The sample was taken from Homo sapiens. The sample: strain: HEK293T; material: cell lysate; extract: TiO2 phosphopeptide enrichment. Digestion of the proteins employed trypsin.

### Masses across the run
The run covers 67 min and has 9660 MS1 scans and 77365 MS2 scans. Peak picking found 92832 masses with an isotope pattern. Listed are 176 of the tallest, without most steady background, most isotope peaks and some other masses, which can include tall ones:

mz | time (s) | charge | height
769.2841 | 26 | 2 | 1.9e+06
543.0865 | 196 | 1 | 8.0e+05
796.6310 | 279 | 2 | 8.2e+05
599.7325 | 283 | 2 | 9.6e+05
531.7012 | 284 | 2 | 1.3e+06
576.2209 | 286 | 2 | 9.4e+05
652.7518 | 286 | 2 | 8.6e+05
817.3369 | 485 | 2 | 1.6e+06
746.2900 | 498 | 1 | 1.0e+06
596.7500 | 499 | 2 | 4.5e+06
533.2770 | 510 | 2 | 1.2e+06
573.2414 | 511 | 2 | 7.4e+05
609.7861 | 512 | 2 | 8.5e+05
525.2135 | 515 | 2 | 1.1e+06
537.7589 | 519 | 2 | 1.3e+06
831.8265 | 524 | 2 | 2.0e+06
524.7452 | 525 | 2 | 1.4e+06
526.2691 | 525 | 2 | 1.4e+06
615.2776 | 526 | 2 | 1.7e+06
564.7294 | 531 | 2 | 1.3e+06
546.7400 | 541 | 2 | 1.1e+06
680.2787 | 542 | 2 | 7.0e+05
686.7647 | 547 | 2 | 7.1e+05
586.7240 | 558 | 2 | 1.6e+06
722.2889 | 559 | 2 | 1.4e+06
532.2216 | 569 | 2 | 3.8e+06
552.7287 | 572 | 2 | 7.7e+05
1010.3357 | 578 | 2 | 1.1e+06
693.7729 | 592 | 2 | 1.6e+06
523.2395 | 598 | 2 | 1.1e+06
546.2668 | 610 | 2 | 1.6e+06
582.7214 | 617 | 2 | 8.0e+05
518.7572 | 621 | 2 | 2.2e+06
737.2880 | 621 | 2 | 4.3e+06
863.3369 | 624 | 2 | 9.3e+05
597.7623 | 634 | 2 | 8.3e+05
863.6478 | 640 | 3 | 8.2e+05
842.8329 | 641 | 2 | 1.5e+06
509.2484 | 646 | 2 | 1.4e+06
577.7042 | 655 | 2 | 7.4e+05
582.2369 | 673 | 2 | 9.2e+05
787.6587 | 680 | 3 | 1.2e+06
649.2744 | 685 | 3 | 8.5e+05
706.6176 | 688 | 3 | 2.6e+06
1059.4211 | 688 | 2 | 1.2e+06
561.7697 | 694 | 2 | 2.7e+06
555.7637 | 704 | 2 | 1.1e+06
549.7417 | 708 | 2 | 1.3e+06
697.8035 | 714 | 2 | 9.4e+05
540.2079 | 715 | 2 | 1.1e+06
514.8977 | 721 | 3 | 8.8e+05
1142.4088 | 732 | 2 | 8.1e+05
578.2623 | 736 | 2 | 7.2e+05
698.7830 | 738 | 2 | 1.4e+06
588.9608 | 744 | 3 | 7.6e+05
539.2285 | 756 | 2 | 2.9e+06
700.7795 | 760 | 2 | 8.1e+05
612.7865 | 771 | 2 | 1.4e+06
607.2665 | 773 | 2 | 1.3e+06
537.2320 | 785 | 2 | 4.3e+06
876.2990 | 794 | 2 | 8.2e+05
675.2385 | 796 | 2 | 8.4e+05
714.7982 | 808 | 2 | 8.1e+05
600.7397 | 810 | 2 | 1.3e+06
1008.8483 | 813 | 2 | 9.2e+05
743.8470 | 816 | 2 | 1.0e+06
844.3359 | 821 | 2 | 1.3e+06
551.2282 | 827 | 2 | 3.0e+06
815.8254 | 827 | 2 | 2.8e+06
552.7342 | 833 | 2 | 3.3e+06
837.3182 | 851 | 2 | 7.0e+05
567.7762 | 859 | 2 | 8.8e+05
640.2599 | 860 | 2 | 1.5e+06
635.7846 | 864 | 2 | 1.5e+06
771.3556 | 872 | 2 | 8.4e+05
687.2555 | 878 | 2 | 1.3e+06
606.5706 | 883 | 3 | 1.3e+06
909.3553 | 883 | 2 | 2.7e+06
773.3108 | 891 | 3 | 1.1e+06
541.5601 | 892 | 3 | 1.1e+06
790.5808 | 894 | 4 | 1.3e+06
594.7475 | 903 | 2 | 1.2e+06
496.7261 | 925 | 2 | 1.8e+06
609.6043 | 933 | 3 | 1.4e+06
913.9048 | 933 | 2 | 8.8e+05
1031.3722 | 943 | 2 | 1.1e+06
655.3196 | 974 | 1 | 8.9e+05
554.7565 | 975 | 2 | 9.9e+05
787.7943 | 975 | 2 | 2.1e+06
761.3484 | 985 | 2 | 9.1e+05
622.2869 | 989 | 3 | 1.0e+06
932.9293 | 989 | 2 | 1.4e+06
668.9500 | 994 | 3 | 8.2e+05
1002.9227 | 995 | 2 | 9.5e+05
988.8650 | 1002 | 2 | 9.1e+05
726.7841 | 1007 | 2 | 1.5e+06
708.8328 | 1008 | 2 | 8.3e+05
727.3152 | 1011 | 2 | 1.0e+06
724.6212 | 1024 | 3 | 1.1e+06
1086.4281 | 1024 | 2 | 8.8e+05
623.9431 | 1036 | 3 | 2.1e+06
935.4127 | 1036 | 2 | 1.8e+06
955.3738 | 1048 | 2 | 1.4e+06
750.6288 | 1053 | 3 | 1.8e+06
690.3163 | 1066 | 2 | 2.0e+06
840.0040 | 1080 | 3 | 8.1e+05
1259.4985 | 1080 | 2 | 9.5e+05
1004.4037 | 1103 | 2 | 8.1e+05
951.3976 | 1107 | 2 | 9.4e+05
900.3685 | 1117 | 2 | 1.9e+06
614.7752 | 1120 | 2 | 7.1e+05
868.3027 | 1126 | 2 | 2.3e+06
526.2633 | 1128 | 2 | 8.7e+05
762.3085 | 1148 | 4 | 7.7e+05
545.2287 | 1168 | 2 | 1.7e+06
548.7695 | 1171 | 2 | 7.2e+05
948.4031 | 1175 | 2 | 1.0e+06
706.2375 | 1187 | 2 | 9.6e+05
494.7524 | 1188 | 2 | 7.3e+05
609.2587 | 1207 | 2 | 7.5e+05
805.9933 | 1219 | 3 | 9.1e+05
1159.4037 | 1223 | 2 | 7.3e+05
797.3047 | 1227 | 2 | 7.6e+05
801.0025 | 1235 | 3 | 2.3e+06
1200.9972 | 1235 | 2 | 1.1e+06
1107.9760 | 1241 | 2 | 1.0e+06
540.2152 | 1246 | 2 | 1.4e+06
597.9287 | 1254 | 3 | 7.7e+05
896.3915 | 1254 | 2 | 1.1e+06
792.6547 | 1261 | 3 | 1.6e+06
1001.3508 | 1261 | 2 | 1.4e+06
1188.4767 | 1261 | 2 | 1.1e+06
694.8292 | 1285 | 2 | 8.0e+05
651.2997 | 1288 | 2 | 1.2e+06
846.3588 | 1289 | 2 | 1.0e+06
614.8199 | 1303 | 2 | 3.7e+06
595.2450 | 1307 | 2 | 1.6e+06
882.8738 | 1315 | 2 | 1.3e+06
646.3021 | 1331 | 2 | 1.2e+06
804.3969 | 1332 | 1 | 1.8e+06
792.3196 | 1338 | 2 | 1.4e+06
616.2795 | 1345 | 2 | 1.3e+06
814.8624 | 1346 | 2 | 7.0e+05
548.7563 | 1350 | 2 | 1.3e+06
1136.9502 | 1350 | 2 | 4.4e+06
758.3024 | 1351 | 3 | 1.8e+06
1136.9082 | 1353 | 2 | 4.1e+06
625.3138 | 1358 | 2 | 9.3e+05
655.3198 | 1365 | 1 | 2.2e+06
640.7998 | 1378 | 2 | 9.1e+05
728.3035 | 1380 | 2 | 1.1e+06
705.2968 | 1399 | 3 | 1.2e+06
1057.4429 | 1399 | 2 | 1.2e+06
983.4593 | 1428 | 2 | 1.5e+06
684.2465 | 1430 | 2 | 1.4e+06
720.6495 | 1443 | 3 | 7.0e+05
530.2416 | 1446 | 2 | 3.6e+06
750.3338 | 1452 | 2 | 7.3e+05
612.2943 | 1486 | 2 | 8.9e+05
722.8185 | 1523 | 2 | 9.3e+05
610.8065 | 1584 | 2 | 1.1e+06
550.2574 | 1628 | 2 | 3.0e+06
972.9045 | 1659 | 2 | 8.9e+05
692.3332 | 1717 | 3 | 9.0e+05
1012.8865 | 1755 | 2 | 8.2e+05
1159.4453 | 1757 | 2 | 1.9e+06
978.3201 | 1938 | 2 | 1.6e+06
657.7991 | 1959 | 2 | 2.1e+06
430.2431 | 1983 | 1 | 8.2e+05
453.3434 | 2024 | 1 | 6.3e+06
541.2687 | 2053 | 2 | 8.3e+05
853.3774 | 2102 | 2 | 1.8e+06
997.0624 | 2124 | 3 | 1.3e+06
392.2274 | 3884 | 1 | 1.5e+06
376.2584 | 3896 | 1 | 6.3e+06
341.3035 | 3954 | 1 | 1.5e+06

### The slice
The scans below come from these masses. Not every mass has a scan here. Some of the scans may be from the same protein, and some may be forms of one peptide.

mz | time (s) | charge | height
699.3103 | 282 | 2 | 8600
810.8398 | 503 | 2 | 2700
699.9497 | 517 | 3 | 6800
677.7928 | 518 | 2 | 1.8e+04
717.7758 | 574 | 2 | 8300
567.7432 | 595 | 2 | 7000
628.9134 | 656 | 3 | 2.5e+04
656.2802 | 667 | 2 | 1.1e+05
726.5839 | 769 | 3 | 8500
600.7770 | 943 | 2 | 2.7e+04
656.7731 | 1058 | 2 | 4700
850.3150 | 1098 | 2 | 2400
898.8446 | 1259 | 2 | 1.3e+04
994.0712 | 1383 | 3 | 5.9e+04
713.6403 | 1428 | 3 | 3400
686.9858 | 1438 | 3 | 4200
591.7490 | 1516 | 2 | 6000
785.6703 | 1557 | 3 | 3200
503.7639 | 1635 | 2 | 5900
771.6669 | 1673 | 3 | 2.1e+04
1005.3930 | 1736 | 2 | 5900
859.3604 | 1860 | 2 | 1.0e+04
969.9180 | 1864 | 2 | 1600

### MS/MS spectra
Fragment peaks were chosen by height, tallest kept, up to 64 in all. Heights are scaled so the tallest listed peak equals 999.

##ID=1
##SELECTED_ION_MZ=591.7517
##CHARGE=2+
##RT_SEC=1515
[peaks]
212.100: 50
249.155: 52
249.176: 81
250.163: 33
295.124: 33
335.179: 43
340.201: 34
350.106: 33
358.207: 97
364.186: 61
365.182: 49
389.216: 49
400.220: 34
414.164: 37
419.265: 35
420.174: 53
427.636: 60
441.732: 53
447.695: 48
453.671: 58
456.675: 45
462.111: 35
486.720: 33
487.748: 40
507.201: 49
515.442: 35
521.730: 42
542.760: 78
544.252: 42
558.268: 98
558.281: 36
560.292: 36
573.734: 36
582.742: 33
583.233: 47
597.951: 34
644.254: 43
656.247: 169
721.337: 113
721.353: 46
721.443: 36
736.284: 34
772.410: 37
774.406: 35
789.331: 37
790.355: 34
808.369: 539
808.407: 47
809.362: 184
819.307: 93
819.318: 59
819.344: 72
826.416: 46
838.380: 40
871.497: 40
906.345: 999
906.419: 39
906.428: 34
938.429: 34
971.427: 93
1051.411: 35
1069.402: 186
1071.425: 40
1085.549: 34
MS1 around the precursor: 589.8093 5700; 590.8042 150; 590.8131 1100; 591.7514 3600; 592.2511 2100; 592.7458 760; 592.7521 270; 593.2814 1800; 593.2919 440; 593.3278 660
Candidate: IYSYMS[+79.9663]PNK 0.99
From: N-lysine methyltransferase KMT5A (KMT5A, Q9NQR1)
Assigned peaks: 212.100 int PN; 249.155 a2; 358.207 y3; 364.186 b3; 414.164 int YSY; 453.671 y7(2+); 462.111 int YMS[+79.9663]; 507.201 y4-18; 542.760 p-98(2+); 558.268 y5-98; 582.742 p-18(2+); 583.233 p-17(2+); 656.247 y5; 721.337 y6-98; 808.369 y7-98; 819.307 y6; 906.345 y7; 971.427 y8-98; 1051.411 y8-18; 1069.402 y8

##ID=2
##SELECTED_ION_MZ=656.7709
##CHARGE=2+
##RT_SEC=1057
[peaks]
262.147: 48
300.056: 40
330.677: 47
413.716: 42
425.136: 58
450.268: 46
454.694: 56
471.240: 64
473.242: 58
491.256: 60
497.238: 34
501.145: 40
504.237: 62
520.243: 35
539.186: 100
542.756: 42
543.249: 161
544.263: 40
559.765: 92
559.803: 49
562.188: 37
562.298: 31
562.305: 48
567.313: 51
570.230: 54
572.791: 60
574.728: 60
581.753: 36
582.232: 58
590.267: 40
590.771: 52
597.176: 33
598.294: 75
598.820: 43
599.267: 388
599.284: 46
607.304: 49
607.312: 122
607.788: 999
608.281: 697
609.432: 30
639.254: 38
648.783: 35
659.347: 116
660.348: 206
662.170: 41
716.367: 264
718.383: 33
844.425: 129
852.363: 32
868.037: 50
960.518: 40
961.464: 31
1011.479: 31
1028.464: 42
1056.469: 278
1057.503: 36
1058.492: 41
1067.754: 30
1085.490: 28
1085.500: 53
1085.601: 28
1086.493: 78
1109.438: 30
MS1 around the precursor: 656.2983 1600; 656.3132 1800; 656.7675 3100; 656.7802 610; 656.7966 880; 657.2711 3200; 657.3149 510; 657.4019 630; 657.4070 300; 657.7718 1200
Candidate: WS[+79.9663]DQGPAQTSR 0.99
From: 182 kDa tankyrase-1-binding protein (TNKS1BP1, Q9C0C2)
Assigned peaks: 473.242 y4-18; 491.256 y4; 562.298 y5; 659.347 y6; 716.367 y7; 844.425 y8; 852.363 b8-98; 1028.464 y10-98

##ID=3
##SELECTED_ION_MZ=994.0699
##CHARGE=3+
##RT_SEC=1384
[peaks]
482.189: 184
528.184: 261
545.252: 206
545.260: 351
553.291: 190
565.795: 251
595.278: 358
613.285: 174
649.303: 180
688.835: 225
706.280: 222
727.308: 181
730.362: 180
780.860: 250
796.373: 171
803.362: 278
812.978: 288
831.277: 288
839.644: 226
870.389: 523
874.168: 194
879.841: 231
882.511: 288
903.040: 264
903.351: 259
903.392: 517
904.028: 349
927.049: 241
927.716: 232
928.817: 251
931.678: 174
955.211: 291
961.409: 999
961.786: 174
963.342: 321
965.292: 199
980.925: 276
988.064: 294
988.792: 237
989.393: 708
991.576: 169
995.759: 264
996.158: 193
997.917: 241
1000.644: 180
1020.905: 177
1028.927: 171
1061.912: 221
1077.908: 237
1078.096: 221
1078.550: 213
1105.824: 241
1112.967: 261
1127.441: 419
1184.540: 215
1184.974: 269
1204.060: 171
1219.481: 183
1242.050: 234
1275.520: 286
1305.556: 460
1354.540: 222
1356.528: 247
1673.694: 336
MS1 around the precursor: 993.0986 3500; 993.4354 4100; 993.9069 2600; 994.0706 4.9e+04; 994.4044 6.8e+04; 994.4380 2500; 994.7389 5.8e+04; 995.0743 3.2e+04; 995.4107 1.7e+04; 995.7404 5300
Candidate: DSAPELNVS[+79.9663]SS[+79.9663]ETEEDKEEAKPDGEK 0.15; DSAPELNVS[+79.9663]S[+79.9663]SETEEDKEEAKPDGEK 0.15; DSAPELNVSS[+79.9663]S[+79.9663]ETEEDKEEAKPDGEK 0.10; DSAPELNVS[+79.9663]SSET[+79.9663]EEDKEEAKPDGEK 0.10
From: Ubiquitin carboxyl-terminal hydrolase 48 (USP48, Q86UV5), if the peptide is right
Assigned peaks for the leading candidate: 482.189 b5-18; 545.260 y5; 565.795 y10(2+); 595.278 b6-18; 613.285 b6; 903.040 y23(3+); 961.409 p-98(3+); 988.064 p-18(3+); 1028.927 y18-98(2+); 1077.908 y18(2+); 1127.441 y19(2+); 1275.520 b23-98(2+)

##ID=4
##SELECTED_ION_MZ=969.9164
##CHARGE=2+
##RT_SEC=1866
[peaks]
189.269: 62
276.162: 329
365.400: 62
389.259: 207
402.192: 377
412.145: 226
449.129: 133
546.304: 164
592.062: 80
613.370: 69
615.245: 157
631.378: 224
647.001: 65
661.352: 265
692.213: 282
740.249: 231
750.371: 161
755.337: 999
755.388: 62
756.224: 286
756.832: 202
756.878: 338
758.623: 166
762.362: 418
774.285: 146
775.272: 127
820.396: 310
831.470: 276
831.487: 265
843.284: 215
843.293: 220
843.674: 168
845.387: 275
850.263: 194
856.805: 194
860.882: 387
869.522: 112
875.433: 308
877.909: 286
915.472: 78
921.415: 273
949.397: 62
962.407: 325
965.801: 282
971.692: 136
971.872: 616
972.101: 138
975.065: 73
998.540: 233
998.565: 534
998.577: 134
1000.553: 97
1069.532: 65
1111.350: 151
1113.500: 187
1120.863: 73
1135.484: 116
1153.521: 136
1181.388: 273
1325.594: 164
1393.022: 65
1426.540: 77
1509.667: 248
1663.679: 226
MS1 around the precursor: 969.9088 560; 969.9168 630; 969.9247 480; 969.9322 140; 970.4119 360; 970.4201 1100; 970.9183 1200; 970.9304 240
Candidate: ADNEPSC[+57.0215]S[+79.9663]PAAQELLTR 0.90
From: Protein TANC1 (TANC1, Q9C0D5)
Assigned peaks: 276.162 y2; 412.145 b4-18; 613.370 y5-18; 631.378 y5; 755.337 y13(2+); 774.285 b7; 843.293 b8-98; 998.565 y9; 1325.594 y11; 1509.667 y13; 1663.679 b15

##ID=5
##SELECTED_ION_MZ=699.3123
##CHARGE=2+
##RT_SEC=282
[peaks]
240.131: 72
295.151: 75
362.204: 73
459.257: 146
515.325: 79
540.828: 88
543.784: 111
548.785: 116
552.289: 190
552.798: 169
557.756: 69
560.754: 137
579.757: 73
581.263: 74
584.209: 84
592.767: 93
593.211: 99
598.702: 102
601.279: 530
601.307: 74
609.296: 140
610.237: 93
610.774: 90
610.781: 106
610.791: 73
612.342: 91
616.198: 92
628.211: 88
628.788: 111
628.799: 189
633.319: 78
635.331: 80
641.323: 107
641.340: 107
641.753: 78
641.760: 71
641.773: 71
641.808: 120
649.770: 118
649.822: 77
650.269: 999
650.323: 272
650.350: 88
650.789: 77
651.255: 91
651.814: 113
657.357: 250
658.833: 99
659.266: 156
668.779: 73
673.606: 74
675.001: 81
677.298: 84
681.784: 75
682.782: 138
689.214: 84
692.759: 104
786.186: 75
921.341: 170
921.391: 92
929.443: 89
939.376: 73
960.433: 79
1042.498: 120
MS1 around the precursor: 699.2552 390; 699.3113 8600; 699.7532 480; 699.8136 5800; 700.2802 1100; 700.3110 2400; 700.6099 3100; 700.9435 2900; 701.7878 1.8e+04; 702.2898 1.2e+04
Candidate: ASDGSRS[+79.9663]PTPSQK 0.55; AS[+79.9663]DGSRSPTPSQK 0.25; ASDGS[+79.9663]RSPTPSQK 0.10
From: E3 ubiquitin-protein ligase PDZRN3 (PDZRN3, Q9UPQ7)
Assigned peaks for the leading candidate: 362.204 y3; 459.257 y4; 650.323 p-98(2+); 657.357 y6; 921.341 b9-18; 939.376 b9

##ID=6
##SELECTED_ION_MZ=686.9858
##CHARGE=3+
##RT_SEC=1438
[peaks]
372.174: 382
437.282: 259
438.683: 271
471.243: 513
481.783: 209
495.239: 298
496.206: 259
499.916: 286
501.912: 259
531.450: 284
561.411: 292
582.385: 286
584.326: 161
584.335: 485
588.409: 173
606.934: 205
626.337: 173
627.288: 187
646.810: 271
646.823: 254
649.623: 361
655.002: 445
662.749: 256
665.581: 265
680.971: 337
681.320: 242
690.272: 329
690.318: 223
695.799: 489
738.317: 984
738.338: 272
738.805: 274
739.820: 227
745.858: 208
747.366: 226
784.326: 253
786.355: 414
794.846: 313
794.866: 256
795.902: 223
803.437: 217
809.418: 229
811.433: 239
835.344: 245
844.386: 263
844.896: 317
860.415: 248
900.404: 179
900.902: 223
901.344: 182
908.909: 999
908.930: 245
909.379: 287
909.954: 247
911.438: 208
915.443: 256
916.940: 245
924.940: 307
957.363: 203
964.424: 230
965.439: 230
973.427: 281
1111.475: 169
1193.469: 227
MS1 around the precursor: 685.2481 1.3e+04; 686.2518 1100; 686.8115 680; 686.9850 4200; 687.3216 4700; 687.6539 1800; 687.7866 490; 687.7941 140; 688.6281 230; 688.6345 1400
Candidate: IEEVLSPEGSPSKS[+79.9663]PS[+79.9663]KK 0.30; IEEVLSPEGS[+79.9663]PSKS[+79.9663]PSKK 0.20; IEEVLSPEGSPS[+79.9663]KS[+79.9663]PSKK 0.15; IEEVLSPEGS[+79.9663]PS[+79.9663]KSPSKK 0.05
From: Gamma-adducin (ADD3, Q9UEY8), if the peptide is right
Assigned peaks for the leading candidate: 372.174 b3; 471.243 b4; 584.326 b5; 680.971 p-18(3+); 738.317 y13(2+); 745.858 y14-98(2+); 794.846 y14(2+); 844.386 y15(2+); 900.404 y16-17(2+); 900.902 y16-17(2+) 13C; 908.909 y16(2+); 964.424 y17-18(2+); 973.427 y17(2+)

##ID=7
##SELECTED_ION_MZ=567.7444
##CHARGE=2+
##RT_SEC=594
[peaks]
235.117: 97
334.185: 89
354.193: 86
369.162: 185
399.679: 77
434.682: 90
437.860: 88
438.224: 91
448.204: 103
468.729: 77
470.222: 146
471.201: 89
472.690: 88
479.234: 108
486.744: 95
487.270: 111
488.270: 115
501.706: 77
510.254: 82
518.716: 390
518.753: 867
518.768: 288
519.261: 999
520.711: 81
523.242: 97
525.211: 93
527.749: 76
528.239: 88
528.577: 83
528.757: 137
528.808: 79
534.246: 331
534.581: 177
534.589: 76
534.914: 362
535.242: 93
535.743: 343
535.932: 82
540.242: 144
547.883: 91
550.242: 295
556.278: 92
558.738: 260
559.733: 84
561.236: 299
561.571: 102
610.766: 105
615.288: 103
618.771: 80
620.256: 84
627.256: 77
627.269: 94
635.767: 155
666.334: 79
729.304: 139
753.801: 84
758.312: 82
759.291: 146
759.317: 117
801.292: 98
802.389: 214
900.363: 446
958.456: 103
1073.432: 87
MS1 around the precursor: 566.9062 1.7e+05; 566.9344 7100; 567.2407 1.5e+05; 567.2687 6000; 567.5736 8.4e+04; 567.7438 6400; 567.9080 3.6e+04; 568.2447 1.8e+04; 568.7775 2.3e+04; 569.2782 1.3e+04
Candidate: PHVM[+15.9949]S[+79.9663]PTNR 0.95
From: Arginine-glutamic acid dipeptide repeats protein (RERE, Q9P2R6)
Assigned peaks: 235.117 b2; 334.185 b3; 470.222 y8-98(2+); 518.753 p-98(2+); 535.743 p-64(2+); 550.242 b5-98; 556.278 y5-98; 558.738 p-18(2+); 801.292 y6; 802.389 y7-98; 900.363 y7

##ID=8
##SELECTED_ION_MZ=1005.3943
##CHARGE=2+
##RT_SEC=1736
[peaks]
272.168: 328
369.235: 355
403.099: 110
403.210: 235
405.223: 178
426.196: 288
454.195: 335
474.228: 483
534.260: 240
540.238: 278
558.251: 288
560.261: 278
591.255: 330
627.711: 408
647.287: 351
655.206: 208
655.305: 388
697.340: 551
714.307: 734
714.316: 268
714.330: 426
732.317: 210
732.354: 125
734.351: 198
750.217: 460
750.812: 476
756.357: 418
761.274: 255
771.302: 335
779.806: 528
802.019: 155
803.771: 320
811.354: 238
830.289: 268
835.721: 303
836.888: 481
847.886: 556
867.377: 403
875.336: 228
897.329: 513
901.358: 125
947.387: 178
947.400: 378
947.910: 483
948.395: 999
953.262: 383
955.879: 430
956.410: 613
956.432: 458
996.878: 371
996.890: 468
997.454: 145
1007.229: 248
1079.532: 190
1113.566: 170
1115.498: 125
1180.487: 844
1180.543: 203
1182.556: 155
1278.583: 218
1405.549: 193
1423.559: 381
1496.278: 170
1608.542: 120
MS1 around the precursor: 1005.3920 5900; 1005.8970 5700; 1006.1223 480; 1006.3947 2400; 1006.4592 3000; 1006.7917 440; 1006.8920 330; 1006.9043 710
Candidate: SLNSSSS[+79.9663]SPPSS[+79.9663]PTMMPR 0.30; SLNSSSSS[+79.9663]PPSS[+79.9663]PTMMPR 0.25; SLNSSS[+79.9663]SSPPSS[+79.9663]PTMMPR 0.10; SLNSSSS[+79.9663]SPPS[+79.9663]SPTMMPR 0.05
From: Mitogen-activated protein kinase kinase kinase 21 (MAP3K21, Q5TCX8), if the peptide is right
Assigned peaks for the leading candidate: 272.168 y2; 403.210 y3; 534.260 y4; 558.251 b6-18; 714.330 y6-18; 732.317 b8-98; 732.354 y6; 761.274 y13(2+); 830.289 b8; 956.410 p-98(2+); 996.878 p-17(2+); 1180.487 y10; 1423.559 y13-98

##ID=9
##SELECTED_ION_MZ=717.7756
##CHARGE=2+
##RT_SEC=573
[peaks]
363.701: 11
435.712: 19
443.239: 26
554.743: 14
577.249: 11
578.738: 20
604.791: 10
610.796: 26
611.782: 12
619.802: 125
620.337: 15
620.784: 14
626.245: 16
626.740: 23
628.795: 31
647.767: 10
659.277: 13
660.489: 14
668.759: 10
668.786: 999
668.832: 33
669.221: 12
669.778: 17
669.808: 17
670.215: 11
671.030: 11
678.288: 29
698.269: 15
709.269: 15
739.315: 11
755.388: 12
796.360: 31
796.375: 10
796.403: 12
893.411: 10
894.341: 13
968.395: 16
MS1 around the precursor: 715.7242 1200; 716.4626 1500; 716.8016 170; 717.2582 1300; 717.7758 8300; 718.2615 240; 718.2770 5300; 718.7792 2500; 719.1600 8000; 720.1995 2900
Candidate: IS[+79.9663]GEDRSS[+79.9663]PGNR 0.75; IS[+79.9663]GEDRS[+79.9663]SPGNR 0.15
From: GA-binding protein alpha chain (GABPA, Q06546)
Assigned peaks for the leading candidate: 435.712 y8-98(2+); 443.239 y4; 668.786 p-98(2+); 709.269 p-17(2+); 755.388 y7-98; 894.341 b8-98; 968.395 y8

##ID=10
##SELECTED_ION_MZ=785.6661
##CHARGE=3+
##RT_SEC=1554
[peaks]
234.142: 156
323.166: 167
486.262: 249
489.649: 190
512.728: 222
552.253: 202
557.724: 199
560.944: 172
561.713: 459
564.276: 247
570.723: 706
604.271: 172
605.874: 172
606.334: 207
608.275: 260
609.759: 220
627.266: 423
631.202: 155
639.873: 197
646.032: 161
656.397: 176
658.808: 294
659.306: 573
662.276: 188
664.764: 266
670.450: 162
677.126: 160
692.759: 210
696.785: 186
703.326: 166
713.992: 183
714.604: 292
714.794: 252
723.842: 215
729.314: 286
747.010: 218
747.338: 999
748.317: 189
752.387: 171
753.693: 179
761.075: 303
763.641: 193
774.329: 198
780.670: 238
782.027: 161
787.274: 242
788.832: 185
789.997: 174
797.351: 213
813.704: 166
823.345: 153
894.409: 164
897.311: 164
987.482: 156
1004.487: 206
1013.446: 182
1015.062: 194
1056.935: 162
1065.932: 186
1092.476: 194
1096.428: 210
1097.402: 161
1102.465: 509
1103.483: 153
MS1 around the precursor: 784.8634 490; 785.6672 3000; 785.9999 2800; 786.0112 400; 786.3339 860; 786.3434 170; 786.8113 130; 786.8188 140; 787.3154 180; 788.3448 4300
Candidate: TAANKS[+79.9663]PC[+57.0215]ETISS[+79.9663]PSSTLESK 0.40; TAANKS[+79.9663]PC[+57.0215]ETISSPS[+79.9663]STLESK 0.20; TAANKS[+79.9663]PC[+57.0215]ETISSPSS[+79.9663]TLESK 0.05; TAANKS[+79.9663]PC[+57.0215]ETIS[+79.9663]SPSSTLESK 0.05
From: Protein TANC1 (TANC1, Q9C0D5), if the peptide is right
Assigned peaks for the leading candidate: 234.142 y2; 486.262 b5; 561.713 b10-18(2+); 570.723 b10(2+); 608.275 y11(2+); 627.266 b11(2+); 658.808 y12(2+); 662.276 b12-17(2+); 1004.487 y10-98; 1096.428 b20-17(2+); 1102.465 y10

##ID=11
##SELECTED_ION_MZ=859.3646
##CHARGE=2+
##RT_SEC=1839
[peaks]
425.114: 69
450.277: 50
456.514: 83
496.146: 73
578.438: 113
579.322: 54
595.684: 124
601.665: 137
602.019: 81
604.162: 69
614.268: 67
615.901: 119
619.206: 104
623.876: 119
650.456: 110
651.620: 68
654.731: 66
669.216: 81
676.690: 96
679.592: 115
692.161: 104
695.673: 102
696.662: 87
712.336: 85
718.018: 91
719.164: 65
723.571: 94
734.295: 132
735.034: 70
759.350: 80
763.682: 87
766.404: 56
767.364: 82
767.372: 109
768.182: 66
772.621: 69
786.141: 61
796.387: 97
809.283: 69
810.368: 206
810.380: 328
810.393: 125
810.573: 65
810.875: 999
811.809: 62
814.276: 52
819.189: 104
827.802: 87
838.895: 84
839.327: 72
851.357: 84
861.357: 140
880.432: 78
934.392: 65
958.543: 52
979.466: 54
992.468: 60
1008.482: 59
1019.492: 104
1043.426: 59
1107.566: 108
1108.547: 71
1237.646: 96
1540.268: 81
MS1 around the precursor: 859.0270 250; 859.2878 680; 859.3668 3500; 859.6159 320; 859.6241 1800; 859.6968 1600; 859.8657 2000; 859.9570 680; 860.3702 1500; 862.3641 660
Candidate: S[+79.9663]QEADVQDWEFRK 0.90
From: 182 kDa tankyrase-1-binding protein (TNKS1BP1, Q9C0C2)
Assigned peaks: 425.114 b3; 450.277 y3; 496.146 b4; 579.322 y4; 767.364 y12-17(2+); 810.380 p-98(2+); 880.432 y6; 1008.482 y7; 1107.566 y8

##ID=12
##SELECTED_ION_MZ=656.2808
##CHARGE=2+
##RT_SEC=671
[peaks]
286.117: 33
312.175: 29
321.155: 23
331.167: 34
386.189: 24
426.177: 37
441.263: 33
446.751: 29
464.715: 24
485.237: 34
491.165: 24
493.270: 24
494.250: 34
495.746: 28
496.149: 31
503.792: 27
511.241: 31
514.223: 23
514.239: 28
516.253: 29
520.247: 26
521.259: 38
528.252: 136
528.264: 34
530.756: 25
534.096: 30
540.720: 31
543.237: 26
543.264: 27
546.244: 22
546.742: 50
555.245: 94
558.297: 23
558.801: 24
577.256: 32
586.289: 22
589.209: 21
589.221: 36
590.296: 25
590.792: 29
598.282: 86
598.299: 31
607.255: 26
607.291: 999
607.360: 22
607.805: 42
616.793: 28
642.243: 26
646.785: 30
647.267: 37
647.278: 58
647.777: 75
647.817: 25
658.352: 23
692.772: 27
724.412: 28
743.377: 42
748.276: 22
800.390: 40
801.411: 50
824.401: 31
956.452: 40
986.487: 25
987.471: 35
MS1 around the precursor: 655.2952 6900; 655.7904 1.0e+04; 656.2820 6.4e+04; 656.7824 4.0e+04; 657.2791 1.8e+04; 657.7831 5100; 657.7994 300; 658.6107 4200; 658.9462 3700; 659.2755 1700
Candidate: SAS[+79.9663]WGSTDHRK 0.75; S[+79.9663]ASWGSTDHRK 0.10
From: Protein FAM117A (FAM117A, Q9C073)
Assigned peaks for the leading candidate: 485.237 y8-17(2+); 528.252 y9-98(2+); 607.291 p-98(2+); 647.267 p-18(2+); 647.777 p-17(2+); 743.377 y6; 800.390 y7; 986.487 y8

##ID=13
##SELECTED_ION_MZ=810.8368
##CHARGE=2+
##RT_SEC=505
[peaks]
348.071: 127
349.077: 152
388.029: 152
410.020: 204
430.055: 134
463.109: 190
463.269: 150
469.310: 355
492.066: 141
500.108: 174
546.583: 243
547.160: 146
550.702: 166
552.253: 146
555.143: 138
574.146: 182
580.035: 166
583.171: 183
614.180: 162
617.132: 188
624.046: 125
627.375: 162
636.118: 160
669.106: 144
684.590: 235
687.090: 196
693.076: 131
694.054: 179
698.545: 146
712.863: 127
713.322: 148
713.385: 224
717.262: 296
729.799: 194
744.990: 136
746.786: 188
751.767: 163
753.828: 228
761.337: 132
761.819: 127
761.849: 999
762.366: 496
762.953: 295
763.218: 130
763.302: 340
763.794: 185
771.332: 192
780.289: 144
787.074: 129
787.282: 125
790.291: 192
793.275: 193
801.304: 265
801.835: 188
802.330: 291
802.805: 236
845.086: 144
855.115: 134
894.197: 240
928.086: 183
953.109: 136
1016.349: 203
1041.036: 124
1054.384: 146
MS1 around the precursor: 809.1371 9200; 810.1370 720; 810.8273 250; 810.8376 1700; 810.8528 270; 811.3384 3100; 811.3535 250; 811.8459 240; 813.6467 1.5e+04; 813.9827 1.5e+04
Candidate: RASEDTTS[+79.9663]GS[+79.9663]PPKK 0.45; RASEDT[+79.9663]TSGS[+79.9663]PPKK 0.05
From: Apoptosis inhibitor 5 (API5, Q9BZZ5), if the peptide is right
Assigned peaks for the leading candidate: 469.310 y4; 761.337 b7; 761.849 p-98(2+); 762.366 y7-98; 801.835 p-18(2+); 802.330 p-17(2+); 1054.384 b10-98

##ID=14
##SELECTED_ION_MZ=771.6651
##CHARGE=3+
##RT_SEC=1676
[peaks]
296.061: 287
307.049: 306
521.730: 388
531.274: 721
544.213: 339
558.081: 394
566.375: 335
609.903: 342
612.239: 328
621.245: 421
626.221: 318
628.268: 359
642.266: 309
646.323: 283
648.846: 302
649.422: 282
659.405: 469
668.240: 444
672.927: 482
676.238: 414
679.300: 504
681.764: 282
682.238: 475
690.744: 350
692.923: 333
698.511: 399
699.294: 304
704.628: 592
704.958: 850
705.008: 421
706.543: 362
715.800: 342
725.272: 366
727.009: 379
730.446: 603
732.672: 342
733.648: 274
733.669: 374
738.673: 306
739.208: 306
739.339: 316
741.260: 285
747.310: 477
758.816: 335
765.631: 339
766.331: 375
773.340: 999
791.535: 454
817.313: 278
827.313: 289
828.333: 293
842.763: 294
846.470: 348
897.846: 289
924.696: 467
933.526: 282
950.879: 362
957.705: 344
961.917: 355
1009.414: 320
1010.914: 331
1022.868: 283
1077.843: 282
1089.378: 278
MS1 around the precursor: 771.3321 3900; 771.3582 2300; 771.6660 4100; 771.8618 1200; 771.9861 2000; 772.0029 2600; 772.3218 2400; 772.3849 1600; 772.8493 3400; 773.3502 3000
Candidate: TGSTSSKEDDY[+79.9663]ESDAATIVQK picked at isotope +1 0.40
From: E3 ubiquitin-protein ligase UBR4 (UBR4, Q5T4S7), if the peptide is right
Assigned peaks: 531.274 y10(2+); 626.221 b11(2+); 659.405 y6; 690.744 b12(2+); 730.446 y7; 738.673 p-98(3+); 758.816 y13-18(2+)

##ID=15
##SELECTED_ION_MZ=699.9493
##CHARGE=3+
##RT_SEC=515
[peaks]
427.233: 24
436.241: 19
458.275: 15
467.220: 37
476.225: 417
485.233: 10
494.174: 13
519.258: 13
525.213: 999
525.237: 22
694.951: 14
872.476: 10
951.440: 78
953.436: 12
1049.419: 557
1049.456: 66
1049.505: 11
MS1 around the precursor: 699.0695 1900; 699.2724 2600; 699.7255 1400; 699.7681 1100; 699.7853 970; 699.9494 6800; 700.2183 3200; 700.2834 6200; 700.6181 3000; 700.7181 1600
Candidate: no reliable match

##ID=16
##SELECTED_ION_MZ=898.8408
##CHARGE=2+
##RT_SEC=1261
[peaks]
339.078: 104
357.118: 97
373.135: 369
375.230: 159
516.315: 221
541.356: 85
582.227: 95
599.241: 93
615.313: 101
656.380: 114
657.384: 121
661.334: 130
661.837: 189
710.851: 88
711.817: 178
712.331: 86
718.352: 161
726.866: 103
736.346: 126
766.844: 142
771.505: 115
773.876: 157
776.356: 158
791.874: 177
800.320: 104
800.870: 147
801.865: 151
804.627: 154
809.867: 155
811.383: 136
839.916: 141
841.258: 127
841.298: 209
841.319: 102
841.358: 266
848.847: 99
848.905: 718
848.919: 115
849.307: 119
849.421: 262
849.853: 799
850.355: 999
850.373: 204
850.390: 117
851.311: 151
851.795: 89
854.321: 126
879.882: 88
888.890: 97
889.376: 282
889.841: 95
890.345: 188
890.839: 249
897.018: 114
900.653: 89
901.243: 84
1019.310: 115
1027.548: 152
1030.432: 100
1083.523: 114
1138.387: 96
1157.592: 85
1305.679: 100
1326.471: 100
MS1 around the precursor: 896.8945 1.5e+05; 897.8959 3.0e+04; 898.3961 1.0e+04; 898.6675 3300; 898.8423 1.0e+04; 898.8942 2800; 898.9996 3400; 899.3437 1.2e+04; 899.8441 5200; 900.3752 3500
Candidate: DGVGGSGAMGS[+79.9663]MDEAGYR 0.15; MAEC[+57.0215]GASGSGS[+79.9663]SGDSLDK picked at isotope +1 0.10; MAEC[+57.0215]GASGSGSS[+79.9663]GDSLDK picked at isotope +1 0.10; MAEC[+57.0215]GASGSGSSGDS[+79.9663]LDK picked at isotope +1 0.10
Assigned peaks for the leading candidate: 841.319 y17(2+); 841.358 y7; 849.853 p-98(2+); 850.355 p-98(2+) 13C; 889.841 p-18(2+); 890.345 p-18(2+) 13C; 890.839 p-18(2+) 13C2

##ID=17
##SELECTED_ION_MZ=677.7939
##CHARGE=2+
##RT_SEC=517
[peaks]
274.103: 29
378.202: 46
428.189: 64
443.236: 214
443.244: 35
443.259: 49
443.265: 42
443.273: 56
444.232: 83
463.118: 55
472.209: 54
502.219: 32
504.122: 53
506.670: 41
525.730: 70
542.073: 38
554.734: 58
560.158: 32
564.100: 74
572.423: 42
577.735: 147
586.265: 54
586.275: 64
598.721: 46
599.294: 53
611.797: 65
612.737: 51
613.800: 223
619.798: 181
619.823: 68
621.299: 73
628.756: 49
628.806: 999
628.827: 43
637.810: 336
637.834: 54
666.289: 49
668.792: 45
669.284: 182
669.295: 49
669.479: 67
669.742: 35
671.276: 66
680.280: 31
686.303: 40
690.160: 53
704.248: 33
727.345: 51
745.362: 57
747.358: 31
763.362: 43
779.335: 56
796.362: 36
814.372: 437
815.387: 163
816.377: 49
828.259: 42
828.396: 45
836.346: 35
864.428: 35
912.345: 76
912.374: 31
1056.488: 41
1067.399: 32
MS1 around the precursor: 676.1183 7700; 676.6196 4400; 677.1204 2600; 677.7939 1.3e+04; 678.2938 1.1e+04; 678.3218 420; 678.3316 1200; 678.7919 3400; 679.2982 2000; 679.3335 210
Candidate: ISGEDRSS[+79.9663]PGNR 0.85; ISGEDRS[+79.9663]SPGNR 0.05
From: GA-binding protein alpha chain (GABPA, Q06546)
Assigned peaks for the leading candidate: 274.103 int SGE; 378.202 y7-98(2+); 443.236 y4; 502.219 b5; 577.735 y10(2+); 599.294 y6-98; 612.737 y11-17(2+); 628.806 p-98(2+); 668.792 p-18(2+); 669.284 p-17(2+); 669.295 p-18(2+) 13C; 727.345 b7-18; 745.362 b7; 814.372 b8-98; 836.346 y7-17; 912.345 b8; 1056.488 y10-98

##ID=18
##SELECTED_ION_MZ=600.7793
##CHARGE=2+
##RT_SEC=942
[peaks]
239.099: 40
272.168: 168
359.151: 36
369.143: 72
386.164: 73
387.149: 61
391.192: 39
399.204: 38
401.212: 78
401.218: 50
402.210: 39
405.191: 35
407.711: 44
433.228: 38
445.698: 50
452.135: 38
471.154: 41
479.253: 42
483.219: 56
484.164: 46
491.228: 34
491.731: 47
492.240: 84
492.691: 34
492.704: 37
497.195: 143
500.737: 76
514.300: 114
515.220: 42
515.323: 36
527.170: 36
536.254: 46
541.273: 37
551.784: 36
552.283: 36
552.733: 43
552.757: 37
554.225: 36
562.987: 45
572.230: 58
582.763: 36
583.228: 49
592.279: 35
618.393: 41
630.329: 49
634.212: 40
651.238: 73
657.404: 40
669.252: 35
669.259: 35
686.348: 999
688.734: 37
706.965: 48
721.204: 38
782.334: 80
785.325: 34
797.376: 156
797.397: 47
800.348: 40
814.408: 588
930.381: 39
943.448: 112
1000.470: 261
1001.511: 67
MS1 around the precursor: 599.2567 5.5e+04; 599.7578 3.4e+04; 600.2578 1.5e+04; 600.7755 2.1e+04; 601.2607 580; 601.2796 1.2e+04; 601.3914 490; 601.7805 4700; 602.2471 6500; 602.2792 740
Candidate: EAGEQGDIEPR 0.99
From: Ras GTPase-activating protein-binding protein 1 (G3BP1, Q13283)
Assigned peaks: 272.168 y2; 369.143 b4-18; 386.164 int AGEQ; 387.149 b4; 401.212 y3; 407.711 y7(2+); 491.731 y9-18(2+); 497.195 b5-18; 500.737 y9(2+); 514.300 y4; 515.220 b5; 536.254 y10(2+); 554.225 b6-18; 572.230 b6; 669.252 b7-18; 686.348 y6; 782.334 b8-18; 797.376 y7-17; 800.348 b8; 814.408 y7; 943.448 y8; 1000.470 y9

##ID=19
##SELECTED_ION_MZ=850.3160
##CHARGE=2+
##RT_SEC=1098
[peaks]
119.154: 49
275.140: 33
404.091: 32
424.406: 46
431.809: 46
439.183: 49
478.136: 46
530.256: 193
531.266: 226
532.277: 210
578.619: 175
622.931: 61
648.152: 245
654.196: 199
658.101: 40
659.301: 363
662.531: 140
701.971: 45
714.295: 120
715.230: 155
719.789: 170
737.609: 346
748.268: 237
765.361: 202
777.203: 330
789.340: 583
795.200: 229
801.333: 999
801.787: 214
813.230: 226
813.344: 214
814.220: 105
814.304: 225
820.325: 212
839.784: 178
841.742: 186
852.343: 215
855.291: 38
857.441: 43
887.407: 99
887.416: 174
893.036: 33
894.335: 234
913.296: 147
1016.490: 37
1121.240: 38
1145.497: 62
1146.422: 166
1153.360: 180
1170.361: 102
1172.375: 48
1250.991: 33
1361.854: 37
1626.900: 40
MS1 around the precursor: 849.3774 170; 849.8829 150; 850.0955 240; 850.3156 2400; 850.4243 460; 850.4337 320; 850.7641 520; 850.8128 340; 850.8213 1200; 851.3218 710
Candidate: EES[+79.9663]EEEVEEPEER 0.50
From: Ras GTPase-activating protein-binding protein 1 (G3BP1, Q13283), if the peptide is right
Assigned peaks: 530.256 y4; 659.301 y5; 715.230 b6-98; 795.200 b6-18; 801.333 p-98(2+); 813.230 b6; 814.304 b7-98; 887.407 y7; 1145.497 y9; 1170.361 b9

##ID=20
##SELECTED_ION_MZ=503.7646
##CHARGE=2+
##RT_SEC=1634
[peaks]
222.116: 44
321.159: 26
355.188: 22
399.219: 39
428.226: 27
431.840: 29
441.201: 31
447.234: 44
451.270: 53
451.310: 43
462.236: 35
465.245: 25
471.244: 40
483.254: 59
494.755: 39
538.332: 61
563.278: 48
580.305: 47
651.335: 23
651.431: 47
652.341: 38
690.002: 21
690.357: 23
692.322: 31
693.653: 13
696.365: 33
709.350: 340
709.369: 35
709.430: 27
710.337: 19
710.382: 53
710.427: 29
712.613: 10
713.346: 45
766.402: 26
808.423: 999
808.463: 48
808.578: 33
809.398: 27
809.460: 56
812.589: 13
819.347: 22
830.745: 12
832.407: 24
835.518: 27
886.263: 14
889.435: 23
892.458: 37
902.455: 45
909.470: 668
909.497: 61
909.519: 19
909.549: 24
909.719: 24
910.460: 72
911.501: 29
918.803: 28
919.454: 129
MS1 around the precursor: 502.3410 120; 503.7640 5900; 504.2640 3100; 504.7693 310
Candidate: PTVEELYR 0.99
From: Apoptosis inhibitor 5 (API5, Q9BZZ5)
Assigned peaks: 321.159 y2-17; 451.270 y3; 471.244 int VEEL; 494.755 p-18(2+); 563.278 y4-17; 580.305 y4; 651.335 b6-18; 692.322 y5-17; 709.350 y5; 808.423 y6; 832.407 b7; 892.458 y7-17; 909.470 y7

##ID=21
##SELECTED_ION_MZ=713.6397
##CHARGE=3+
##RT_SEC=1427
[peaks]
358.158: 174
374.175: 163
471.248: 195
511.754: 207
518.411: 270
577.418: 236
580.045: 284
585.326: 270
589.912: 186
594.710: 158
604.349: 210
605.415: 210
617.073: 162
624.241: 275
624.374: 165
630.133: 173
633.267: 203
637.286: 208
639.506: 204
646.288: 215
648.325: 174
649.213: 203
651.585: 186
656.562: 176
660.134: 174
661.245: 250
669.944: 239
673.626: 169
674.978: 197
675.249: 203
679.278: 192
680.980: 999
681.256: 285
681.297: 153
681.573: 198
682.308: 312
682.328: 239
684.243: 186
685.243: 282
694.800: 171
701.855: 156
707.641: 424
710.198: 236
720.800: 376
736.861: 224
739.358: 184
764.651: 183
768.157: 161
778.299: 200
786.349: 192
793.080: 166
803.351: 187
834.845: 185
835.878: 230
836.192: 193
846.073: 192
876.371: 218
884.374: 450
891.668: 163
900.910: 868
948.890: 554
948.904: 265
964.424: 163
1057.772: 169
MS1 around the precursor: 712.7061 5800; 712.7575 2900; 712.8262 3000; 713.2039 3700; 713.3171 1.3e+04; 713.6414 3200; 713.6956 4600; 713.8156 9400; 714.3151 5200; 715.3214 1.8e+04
Candidate: IEEVLS[+79.9663]PEGS[+79.9663]PSKS[+79.9663]PSKK 0.15; IEEVLS[+79.9663]PEGSPSKS[+79.9663]PS[+79.9663]KK 0.05; IEEVLS[+79.9663]PEGSPS[+79.9663]KS[+79.9663]PSKK 0.05
From: Gamma-adducin (ADD3, Q9UEY8), if the peptide is right
Assigned peaks for the leading candidate: 471.248 b4; 680.980 p-98(3+); 694.800 y12(2+); 707.641 p-18(3+); 778.299 y13(2+); 834.845 y14(2+); 884.374 y15(2+); 948.890 y16(2+); 964.424 y17-98(2+)

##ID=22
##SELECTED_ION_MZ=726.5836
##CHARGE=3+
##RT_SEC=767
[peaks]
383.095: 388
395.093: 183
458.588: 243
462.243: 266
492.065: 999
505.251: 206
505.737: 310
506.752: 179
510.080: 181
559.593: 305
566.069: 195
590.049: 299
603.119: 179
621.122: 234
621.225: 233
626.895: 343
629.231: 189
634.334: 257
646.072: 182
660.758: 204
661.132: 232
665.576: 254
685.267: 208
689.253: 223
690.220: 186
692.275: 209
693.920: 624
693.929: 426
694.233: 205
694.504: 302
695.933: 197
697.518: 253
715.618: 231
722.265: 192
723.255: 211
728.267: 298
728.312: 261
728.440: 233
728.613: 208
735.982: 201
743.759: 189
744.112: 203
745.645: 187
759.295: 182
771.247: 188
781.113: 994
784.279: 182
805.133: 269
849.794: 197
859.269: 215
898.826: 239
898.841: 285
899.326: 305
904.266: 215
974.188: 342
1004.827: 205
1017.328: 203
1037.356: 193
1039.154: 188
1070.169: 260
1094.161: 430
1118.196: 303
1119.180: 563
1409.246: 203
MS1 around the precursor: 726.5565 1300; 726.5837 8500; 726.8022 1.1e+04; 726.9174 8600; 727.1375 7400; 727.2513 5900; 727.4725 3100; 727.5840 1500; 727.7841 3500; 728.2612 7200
Candidate: S[+79.9663]NTPMGDKDDDDDDDADEK 0.55; SNT[+79.9663]PMGDKDDDDDDDADEK 0.35
From: E3 ubiquitin-protein ligase UBR4 (UBR4, Q5T4S7)
Assigned peaks for the leading candidate: 383.095 b3; 685.267 b7-98; 689.253 y12-18(2+); 692.275 y6; 693.920 p-98(3+); 784.279 y14(2+); 849.794 y15(2+); 1037.356 y9

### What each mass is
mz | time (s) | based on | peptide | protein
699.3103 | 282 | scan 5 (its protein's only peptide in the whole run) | ASDGSRS[+79.9663]PTPSQK (site uncertain) | PDZRN3 (rests on one peptide)
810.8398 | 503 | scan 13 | RASEDTTS[+79.9663]GS[+79.9663]PPKK (only a guess) | API5, if the peptide is right
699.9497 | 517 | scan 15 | unknown | -
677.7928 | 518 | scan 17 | ISGEDRSS[+79.9663]PGNR (site uncertain) | GABPA
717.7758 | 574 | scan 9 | IS[+79.9663]GEDRSS[+79.9663]PGNR (site uncertain) | GABPA
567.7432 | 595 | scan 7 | PHVM[+15.9949]S[+79.9663]PTNR | RERE
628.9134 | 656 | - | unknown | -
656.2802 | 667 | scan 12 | SAS[+79.9663]WGSTDHRK (site uncertain) | FAM117A
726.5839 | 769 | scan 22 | S[+79.9663]NTPMGDKDDDDDDDADEK (site uncertain) | UBR4
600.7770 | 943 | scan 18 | EAGEQGDIEPR | G3BP1
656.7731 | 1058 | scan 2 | WS[+79.9663]DQGPAQTSR | TNKS1BP1
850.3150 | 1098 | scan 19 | EES[+79.9663]EEEVEEPEER (only a guess) | G3BP1, if the peptide is right
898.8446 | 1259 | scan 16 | DGVGGSGAMGS[+79.9663]MDEAGYR (only a guess) | -
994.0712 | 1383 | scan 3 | DSAPELNVS[+79.9663]SS[+79.9663]ETEEDKEEAKPDGEK (only a guess) | USP48, if the peptide is right
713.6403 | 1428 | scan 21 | IEEVLS[+79.9663]PEGS[+79.9663]PSKS[+79.9663]PSKK (only a guess) | ADD3, if the peptide is right
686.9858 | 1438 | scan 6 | IEEVLSPEGSPSKS[+79.9663]PS[+79.9663]KK (only a guess) | ADD3, if the peptide is right
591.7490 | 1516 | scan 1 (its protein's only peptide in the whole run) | IYSYMS[+79.9663]PNK | KMT5A (rests on one peptide)
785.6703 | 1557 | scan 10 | TAANKS[+79.9663]PC[+57.0215]ETISS[+79.9663]PSSTLESK (only a guess) | TANC1, if the peptide is right
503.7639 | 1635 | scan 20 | PTVEELYR | API5
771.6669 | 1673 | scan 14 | TGSTSSKEDDY[+79.9663]ESDAATIVQK picked at isotope +1 (only a guess) | UBR4, if the peptide is right
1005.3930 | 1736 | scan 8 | SLNSSSS[+79.9663]SPPSS[+79.9663]PTMMPR (only a guess) | MAP3K21, if the peptide is right
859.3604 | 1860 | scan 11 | S[+79.9663]QEADVQDWEFRK | TNKS1BP1
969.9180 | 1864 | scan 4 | ADNEPSC[+57.0215]S[+79.9663]PAAQELLTR | TANC1

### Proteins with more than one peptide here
- Scans 2 and 11: 2 peptides of 182 kDa tankyrase-1-binding protein (TNKS1BP1, Q9C0C2). These scans cover residues 836-848 and 1532-1542 of its 1729 residues.